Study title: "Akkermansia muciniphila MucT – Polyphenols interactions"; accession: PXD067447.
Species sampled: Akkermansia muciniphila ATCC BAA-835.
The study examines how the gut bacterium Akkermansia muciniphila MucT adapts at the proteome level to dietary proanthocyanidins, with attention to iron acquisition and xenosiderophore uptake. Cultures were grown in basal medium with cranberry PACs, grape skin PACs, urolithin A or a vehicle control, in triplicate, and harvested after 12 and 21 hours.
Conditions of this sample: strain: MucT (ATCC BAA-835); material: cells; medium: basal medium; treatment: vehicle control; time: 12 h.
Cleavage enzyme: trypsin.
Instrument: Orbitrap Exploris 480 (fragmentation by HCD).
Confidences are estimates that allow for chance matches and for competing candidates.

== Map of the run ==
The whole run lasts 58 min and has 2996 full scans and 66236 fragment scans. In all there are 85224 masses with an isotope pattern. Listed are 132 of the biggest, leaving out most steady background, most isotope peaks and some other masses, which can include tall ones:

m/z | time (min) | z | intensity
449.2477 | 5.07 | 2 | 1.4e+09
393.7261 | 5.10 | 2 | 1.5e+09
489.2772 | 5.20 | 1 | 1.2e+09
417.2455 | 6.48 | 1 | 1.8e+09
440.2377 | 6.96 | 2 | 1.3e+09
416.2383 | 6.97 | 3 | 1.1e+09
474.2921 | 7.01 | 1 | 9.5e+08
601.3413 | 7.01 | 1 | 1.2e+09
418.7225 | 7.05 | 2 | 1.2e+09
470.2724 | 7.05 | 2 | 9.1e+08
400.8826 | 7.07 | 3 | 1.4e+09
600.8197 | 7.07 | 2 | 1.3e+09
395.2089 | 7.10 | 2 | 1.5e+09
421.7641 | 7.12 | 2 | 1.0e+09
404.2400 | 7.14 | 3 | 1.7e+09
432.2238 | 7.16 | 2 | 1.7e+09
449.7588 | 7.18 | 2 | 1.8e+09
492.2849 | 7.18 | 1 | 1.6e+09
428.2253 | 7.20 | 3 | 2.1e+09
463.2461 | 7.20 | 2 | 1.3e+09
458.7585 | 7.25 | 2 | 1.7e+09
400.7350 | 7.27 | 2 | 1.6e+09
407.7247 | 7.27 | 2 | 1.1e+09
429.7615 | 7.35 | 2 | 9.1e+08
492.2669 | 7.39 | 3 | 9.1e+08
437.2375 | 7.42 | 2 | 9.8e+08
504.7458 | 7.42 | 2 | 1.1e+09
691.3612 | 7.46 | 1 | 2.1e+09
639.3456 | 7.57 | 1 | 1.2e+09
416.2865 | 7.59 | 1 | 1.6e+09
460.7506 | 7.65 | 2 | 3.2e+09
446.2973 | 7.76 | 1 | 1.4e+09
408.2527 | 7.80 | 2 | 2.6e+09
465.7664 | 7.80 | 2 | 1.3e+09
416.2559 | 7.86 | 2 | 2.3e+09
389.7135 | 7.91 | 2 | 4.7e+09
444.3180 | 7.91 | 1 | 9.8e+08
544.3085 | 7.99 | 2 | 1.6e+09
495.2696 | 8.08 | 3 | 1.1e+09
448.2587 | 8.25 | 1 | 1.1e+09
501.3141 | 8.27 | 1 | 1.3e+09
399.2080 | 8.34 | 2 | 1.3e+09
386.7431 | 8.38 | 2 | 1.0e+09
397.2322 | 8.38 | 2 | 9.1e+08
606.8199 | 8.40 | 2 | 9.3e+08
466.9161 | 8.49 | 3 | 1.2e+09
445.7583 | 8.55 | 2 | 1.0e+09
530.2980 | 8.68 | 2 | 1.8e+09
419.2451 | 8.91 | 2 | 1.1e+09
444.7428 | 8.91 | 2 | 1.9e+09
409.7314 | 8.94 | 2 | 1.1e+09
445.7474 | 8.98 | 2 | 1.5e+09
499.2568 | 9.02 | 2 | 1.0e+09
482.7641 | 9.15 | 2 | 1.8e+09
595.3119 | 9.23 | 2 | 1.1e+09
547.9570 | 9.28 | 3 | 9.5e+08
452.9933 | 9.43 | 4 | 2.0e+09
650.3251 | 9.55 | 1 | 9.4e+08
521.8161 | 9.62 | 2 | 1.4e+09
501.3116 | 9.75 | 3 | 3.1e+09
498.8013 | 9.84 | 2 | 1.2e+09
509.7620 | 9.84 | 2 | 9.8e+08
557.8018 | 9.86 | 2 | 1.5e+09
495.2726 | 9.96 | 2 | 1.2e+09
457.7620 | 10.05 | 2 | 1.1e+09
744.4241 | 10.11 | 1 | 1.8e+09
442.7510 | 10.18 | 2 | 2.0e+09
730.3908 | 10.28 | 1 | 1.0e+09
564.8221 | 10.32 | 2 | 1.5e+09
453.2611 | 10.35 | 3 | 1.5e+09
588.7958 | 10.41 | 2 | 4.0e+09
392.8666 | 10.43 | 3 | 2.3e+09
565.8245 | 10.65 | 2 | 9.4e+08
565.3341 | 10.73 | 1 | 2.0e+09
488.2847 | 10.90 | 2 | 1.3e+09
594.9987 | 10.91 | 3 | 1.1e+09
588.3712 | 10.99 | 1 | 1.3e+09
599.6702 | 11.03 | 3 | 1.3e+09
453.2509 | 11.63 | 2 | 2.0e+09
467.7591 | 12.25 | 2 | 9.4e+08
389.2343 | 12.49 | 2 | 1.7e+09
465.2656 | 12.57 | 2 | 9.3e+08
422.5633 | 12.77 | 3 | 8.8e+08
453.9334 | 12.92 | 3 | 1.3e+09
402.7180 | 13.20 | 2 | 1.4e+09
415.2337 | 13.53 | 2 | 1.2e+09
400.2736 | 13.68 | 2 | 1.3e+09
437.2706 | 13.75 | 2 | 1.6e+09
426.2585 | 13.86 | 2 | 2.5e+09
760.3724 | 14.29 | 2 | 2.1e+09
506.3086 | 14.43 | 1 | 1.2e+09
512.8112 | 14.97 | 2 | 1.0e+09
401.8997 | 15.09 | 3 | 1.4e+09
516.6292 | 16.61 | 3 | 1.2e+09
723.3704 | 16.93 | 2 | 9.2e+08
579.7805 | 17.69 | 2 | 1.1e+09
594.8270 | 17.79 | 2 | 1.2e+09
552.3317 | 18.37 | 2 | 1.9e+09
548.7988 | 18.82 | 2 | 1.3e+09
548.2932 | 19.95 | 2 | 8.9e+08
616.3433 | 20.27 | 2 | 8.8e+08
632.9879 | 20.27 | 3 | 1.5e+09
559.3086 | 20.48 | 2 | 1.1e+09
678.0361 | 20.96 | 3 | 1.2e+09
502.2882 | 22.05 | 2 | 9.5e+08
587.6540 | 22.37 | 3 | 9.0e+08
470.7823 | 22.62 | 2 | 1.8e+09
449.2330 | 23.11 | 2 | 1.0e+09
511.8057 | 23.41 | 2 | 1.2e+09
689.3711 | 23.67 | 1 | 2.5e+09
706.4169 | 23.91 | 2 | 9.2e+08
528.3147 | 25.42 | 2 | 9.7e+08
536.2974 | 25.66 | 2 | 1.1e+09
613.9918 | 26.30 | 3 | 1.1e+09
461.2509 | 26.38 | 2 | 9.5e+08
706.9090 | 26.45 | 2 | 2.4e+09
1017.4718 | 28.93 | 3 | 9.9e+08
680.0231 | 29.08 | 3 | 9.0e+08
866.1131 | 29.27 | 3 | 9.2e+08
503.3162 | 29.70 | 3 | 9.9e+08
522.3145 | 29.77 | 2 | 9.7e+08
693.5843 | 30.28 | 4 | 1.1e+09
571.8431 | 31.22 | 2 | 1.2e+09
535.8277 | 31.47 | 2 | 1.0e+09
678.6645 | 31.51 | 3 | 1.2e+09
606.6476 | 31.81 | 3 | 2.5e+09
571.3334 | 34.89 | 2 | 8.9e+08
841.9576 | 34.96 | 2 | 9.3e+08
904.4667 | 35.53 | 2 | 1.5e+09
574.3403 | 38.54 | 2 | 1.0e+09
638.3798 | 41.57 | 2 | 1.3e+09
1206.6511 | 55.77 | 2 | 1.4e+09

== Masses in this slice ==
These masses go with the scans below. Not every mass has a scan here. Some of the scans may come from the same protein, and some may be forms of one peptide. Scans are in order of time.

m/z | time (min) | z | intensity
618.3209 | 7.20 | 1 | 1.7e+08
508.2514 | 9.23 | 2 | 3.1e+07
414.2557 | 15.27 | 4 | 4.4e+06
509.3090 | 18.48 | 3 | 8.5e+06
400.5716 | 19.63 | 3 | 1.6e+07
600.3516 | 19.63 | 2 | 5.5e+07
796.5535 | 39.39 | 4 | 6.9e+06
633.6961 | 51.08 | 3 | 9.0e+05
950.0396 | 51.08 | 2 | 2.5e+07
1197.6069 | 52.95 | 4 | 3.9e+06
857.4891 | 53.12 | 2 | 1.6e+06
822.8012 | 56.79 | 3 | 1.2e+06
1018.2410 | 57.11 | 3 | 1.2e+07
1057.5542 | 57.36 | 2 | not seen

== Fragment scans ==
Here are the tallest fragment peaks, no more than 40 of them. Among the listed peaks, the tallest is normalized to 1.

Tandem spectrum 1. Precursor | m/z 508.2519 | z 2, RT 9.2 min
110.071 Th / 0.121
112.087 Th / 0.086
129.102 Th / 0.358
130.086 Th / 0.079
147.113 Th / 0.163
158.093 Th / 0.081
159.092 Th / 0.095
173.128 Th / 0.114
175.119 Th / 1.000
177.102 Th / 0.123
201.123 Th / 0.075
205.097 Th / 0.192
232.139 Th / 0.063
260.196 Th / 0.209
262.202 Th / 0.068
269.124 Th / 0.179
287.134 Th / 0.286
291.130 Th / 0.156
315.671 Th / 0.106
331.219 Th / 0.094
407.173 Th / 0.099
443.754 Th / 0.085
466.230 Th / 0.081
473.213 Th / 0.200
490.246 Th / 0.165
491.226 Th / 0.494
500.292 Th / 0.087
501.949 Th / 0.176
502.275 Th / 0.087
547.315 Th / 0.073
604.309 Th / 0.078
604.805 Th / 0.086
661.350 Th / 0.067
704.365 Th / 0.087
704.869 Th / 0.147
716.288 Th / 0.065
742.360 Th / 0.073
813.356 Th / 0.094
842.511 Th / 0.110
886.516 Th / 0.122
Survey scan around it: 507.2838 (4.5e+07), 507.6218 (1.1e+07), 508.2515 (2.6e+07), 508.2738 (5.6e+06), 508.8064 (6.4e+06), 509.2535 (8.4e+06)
Interpretation: not identified

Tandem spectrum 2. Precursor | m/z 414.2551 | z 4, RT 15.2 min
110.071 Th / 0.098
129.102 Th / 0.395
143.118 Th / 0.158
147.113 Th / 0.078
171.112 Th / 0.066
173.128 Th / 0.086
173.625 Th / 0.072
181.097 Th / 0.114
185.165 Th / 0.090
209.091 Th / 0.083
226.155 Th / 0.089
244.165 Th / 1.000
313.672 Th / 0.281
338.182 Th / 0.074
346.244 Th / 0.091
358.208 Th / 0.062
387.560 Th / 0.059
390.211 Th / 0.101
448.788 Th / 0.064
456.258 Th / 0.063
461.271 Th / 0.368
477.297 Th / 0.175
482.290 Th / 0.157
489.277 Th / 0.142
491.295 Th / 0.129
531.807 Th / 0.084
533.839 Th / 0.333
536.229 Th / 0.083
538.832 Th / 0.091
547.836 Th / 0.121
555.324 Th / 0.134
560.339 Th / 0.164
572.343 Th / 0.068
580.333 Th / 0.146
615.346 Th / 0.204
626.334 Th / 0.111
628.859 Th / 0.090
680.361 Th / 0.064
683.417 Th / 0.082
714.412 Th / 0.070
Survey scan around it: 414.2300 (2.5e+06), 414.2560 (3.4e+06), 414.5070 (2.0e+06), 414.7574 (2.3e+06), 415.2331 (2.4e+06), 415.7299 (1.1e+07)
Interpretation: AVREVKAGLGLVDAKK
Estimated confidence: near certain
Runners-up: nothing close
Annotated peaks:
147.11,y1
346.24,y3
173.63,y3++
461.27,y4
560.34,y5
171.11,b2
456.26,b4
555.32,b5
683.42,b6
491.30,b10++
547.84,b11++
129.10,y1-H2O
482.29,b10-H2O++
538.83,b11-H2O++
143.12,a2

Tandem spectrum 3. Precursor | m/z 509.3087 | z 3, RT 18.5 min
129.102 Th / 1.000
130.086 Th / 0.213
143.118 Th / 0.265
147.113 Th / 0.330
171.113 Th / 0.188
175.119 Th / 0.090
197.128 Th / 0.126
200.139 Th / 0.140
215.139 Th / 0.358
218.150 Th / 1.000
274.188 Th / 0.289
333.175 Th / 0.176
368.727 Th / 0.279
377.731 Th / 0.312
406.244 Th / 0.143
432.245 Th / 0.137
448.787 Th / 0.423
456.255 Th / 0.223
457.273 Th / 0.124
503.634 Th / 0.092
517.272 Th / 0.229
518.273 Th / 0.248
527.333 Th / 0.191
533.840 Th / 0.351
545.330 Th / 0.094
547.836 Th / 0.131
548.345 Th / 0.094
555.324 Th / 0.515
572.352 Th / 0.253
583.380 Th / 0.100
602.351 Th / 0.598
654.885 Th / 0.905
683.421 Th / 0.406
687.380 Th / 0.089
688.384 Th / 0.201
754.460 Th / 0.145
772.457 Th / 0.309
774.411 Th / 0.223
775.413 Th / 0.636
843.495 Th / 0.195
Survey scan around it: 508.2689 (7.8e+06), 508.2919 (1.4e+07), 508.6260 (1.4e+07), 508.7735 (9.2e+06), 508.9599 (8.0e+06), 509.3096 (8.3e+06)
Against scan 2, this peptide measures about 128.09 Da lighter. Shared peaks include that scan's b2, b4, b5, b6, b11++ and y1. Shifted by that mass: that scan's y3 to 218.15 (y2 here), y4 to 333.18 (y3 here), y5 to 432.25 (y4 here).
Interpretation: AVREVKAGLGLVDAK
Estimated confidence: near certain
Runners-up: nothing close
Annotated peaks:
147.11,y1
218.15,y2
333.18,y3
432.25,y4
545.33,y5
602.35,y6
772.46,y8
843.50,y9
171.11,b2
456.26,b4
555.32,b5
683.42,b6
754.46,b7
377.73,b7++
406.24,b8++
547.84,b11++
654.89,b13++
129.10,y1-H2O
130.09,y1-NH3
200.14,y2-H2O
368.73,b7-H2O++
143.12,a2
527.33,a5
503.63,p-NH3+++

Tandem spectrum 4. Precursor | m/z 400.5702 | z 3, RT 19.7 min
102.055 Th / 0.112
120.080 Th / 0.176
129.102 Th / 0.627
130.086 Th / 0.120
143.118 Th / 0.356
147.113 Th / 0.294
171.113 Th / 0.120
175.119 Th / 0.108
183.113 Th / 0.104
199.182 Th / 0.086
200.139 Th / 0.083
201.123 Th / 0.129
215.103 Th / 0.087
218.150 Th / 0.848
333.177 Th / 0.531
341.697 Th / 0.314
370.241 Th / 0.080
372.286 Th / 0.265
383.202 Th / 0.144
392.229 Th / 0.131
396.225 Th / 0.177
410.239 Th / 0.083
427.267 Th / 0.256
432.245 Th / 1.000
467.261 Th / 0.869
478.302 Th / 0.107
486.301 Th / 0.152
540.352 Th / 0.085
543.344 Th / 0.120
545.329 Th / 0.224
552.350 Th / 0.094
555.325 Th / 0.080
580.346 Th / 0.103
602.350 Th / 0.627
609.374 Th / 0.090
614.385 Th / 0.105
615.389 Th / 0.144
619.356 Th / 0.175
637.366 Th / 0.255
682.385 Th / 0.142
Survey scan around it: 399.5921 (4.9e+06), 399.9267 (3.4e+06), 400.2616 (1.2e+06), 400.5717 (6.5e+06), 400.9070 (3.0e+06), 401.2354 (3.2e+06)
Compared with scan 3, this peptide measures about 326.22 Da lighter. Recurring here: that scan's y1, y2, y3, y4, y5 and y6.
Interpretation: EVKAGLGLVDAK
Estimated confidence: near certain
Runners-up: nothing close
Annotated peaks:
147.11,y1
218.15,y2
333.18,y3
432.25,y4
545.33,y5
602.35,y6
486.30,y10++
129.10,y1-H2O
130.09,y1-NH3
200.14,y2-H2O
410.24,b4-H2O
467.26,b5-H2O
580.35,b6-H2O
637.37,b7-H2O
102.06,a1
201.12,a2
143.12,internal-GL-CO
171.11,internal-GL
215.10,internal-VD

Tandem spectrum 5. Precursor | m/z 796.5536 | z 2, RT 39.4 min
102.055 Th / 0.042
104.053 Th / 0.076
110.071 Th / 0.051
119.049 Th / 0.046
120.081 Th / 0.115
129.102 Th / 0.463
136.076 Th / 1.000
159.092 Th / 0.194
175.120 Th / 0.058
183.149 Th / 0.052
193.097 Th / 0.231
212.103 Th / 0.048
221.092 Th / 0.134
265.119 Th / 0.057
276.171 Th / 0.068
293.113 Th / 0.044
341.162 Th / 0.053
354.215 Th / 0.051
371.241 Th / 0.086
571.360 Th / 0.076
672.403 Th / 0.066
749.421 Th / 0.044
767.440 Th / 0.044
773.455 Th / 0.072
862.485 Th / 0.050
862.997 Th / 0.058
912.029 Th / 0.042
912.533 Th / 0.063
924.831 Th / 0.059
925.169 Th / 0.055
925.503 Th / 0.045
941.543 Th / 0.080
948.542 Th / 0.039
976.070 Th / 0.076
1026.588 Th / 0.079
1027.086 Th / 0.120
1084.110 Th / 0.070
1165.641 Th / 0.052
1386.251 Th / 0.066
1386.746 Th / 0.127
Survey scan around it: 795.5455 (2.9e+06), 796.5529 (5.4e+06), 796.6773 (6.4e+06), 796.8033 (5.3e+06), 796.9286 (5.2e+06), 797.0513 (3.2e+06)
Interpretation: unknown

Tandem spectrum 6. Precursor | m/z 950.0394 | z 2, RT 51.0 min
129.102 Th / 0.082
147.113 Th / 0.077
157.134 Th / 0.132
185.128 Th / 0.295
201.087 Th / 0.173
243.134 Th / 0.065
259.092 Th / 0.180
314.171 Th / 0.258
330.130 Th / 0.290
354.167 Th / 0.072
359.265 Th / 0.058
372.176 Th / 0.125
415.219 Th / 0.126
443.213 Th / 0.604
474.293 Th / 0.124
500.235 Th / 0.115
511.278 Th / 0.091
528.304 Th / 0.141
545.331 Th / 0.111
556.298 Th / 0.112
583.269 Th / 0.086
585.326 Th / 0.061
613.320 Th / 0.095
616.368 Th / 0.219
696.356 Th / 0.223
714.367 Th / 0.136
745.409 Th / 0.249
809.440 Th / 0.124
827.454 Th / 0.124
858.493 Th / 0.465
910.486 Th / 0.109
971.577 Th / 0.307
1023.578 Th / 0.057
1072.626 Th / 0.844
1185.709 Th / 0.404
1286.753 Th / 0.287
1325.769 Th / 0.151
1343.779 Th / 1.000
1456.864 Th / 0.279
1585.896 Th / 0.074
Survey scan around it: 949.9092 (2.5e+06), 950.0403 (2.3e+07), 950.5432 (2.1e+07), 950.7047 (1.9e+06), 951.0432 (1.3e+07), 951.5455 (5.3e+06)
Interpretation: IAEELGTLTILEAADLVK
Estimated confidence: near certain
Runners-up: nothing close
Annotated peaks:
147.11,y1
359.27,y3
474.29,y4
545.33,y5
616.37,y6
745.41,y7
858.49,y8
971.58,y9
1072.63,y10
1185.71,y11
1286.75,y12
1343.78,y13
1456.86,y14
1585.90,y15
185.13,b2
314.17,b3
443.21,b4
556.30,b5
613.32,b6
714.37,b7
827.45,b8
129.10,y1-H2O
528.30,y5-NH3
1325.77,y13-H2O
696.36,b7-H2O
809.44,b8-H2O
910.49,b9-H2O
1023.58,b10-H2O
157.13,a2
415.22,a4
585.33,a6
201.09,internal-AE
243.13,internal-EL
259.09,internal-EE
330.13,internal-AEE
354.17,internal-EEL-H2O
372.18,internal-EEL

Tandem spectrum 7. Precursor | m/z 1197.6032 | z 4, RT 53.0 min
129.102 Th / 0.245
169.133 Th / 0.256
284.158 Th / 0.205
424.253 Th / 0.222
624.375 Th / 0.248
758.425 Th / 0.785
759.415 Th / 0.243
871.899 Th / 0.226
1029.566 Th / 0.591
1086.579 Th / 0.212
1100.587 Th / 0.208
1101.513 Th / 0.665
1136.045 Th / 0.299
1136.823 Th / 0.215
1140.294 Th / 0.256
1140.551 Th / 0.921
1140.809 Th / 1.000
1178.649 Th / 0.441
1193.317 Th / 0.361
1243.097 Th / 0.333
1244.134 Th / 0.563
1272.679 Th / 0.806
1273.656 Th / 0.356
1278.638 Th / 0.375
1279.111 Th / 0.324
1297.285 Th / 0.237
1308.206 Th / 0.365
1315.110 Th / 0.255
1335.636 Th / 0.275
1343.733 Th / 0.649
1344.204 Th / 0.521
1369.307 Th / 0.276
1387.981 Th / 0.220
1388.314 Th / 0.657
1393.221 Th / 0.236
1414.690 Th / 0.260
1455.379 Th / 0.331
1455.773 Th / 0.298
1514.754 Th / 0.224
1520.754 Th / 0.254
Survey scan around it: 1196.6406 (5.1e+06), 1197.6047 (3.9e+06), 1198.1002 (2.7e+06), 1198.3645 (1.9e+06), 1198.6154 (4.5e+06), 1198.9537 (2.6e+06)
Interpretation: no confident match

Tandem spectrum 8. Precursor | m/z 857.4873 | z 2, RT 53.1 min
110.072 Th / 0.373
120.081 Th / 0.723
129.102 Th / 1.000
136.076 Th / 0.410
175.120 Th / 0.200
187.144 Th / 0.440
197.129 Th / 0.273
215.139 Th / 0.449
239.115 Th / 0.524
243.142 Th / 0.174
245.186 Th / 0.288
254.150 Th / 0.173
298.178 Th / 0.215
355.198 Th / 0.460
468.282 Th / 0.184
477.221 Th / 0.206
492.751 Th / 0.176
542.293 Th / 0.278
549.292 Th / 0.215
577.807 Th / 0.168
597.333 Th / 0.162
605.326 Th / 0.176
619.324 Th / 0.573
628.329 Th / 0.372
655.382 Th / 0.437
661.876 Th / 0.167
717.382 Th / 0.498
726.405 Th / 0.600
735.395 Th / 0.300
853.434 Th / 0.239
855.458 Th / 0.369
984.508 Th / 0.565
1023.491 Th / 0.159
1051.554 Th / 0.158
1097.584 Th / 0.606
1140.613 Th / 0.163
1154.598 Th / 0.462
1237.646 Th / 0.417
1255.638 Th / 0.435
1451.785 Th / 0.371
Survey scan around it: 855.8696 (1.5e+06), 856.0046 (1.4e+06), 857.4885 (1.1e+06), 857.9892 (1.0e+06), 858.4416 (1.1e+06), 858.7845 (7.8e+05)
Interpretation: ADINKIAEELGTLTIL
Estimated confidence: near certain
Runners-up: nothing close
Annotated peaks:
245.19,y2
542.29,b5
655.38,b6
726.41,b7
855.46,b8
984.51,b9
492.75,b9++
1097.58,b10
549.29,b10++
1154.60,b11
577.81,b11++
1255.64,b12
628.33,b12++
735.40,b14++
1237.65,b12-H2O
619.32,b12-H2O++
1451.79,b14-H2O
187.14,internal-TL-CO
197.13,internal-TL-H2O
215.14,internal-TL

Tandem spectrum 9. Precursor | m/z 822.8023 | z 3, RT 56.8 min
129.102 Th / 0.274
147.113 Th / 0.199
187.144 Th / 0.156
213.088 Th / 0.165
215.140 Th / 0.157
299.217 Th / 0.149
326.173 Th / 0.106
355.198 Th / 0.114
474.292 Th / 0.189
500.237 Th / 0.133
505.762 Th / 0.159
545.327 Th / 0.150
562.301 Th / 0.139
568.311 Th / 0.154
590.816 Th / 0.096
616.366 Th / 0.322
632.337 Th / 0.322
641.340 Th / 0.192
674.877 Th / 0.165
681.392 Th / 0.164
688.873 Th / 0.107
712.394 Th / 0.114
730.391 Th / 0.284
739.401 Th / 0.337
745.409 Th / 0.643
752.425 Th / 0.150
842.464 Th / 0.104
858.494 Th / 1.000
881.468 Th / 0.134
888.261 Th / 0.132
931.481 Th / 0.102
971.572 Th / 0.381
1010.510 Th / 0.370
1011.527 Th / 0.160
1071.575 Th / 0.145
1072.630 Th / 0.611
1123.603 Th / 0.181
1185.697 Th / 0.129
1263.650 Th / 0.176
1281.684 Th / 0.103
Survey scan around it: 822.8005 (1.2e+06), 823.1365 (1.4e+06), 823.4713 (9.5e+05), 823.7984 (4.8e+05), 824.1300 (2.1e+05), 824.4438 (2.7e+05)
Compared with scan 6, this peptide measures about 567.32 Da heavier. The peaks in common include that scan's y4, y5, y6, y7, y8, y9, y10 and y11. Shifted by that mass: scan 6's b5 to 1123.60 (b10 here), b7 to 1281.68 (b12 here).
Interpretation: [Delta:H(2)C(2)]-ADINKIAEELGTLTILEAADLVK
Estimated confidence: likely
Runners-up: nothing close
Annotated peaks:
147.11,y1
474.29,y4
545.33,y5
616.37,y6
745.41,y7
858.49,y8
971.57,y9
1072.63,y10
1185.70,y11
213.09,b2
326.17,b3
568.31,b5
681.39,b6
752.43,b7
881.47,b8
1010.51,b9
505.76,b9++
1123.60,b10
562.30,b10++
590.82,b11++
1281.68,b12
641.34,b12++
129.10,y1-H2O
1263.65,b12-H2O
632.34,b12-H2O++
688.87,b13-H2O++
739.40,b14-H2O++
187.14,internal-TL-CO
215.14,internal-TL

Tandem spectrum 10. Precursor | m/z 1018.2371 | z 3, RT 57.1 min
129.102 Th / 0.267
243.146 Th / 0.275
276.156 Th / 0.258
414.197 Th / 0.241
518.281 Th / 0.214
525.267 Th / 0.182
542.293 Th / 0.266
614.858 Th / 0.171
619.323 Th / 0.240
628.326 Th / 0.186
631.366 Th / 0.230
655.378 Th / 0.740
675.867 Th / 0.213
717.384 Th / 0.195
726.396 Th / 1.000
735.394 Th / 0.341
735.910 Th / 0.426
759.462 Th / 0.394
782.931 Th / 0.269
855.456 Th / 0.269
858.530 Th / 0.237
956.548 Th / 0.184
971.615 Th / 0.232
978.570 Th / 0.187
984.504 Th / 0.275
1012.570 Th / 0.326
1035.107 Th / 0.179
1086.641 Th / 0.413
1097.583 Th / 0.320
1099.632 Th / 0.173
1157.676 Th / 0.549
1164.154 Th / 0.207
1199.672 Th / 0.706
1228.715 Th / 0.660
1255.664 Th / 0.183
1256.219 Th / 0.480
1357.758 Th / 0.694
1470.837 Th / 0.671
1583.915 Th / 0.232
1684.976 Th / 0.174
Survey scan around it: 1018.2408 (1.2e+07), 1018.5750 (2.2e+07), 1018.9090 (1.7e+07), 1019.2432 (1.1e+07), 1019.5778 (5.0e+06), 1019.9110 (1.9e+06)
Compared with scan 8, the neutral mass is about 1338.73 Da heavier. The peaks in common include scan 8's b5, b6, b8, b9, b10, b12, b12++ and b14++. Shifted by that mass: scan 8's y2 to 1583.92 (y14 here).
Interpretation: ADINKIAEELGTLTILEAADLVKLLEEK
Estimated confidence: near certain
Runners-up: nothing close
Annotated peaks:
276.16,y2
518.28,y4
631.37,y5
759.46,y6
858.53,y7
971.62,y8
1086.64,y9
1157.68,y10
1228.72,y11
614.86,y11++
1357.76,y12
1470.84,y13
1583.92,y14
1684.98,y15
978.57,y18++
1035.11,y19++
1099.63,y20++
1164.15,y21++
1199.67,y22++
1256.22,y23++
414.20,b4
542.29,b5
655.38,b6
855.46,b8
984.50,b9
1097.58,b10
1255.66,b12
628.33,b12++
735.39,b14++
129.10,y1-H2O
525.27,b5-NH3
619.32,b12-H2O++
675.87,b13-H2O++
726.40,b14-H2O++
782.93,b15-H2O++
1012.57,p-NH3+++
243.15,internal-NK

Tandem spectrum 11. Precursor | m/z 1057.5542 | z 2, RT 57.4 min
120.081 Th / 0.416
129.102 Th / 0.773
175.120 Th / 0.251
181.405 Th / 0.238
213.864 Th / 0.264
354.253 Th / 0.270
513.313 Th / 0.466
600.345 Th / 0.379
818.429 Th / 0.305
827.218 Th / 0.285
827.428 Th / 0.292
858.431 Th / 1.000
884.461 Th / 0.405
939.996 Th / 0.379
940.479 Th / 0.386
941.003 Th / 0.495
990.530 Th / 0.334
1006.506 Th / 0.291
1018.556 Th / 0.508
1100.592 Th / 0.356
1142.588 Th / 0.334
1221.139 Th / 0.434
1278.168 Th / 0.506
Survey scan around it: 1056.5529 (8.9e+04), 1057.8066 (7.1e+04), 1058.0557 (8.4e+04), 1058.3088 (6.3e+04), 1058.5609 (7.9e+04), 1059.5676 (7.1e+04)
Interpretation: no reliable match

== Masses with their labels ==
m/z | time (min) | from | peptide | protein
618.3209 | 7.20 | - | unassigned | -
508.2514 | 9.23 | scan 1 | unassigned | -
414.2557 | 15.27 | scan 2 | AVREVKAGLGLVDAKK | rplL
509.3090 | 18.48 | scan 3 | AVREVKAGLGLVDAK | rplL
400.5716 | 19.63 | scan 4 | EVKAGLGLVDAK | rplL
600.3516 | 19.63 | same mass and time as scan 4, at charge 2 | EVKAGLGLVDAK | rplL
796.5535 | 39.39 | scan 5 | unassigned | -
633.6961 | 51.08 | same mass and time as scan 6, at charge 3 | IAEELGTLTILEAADLVK | rplL
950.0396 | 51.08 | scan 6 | IAEELGTLTILEAADLVK | rplL
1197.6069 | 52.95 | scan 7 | unassigned | -
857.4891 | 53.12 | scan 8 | ADINKIAEELGTLTIL | rplL
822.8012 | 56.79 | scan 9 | [Delta:H(2)C(2)]-ADINKIAEELGTLTILEAADLVK (uncertain) | rplL, if the peptide is right
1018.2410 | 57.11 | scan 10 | ADINKIAEELGTLTILEAADLVKLLEEK | rplL
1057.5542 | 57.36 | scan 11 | unassigned | -

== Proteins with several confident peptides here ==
- Scans 2, 3, 4, 6, 8 and 10: 6 peptides of Large ribosomal subunit protein bL12 (rplL, B2UQY3). These scans cover residues 2-29 and 74-89 of its 124 residues. Scan 9 may belong here too.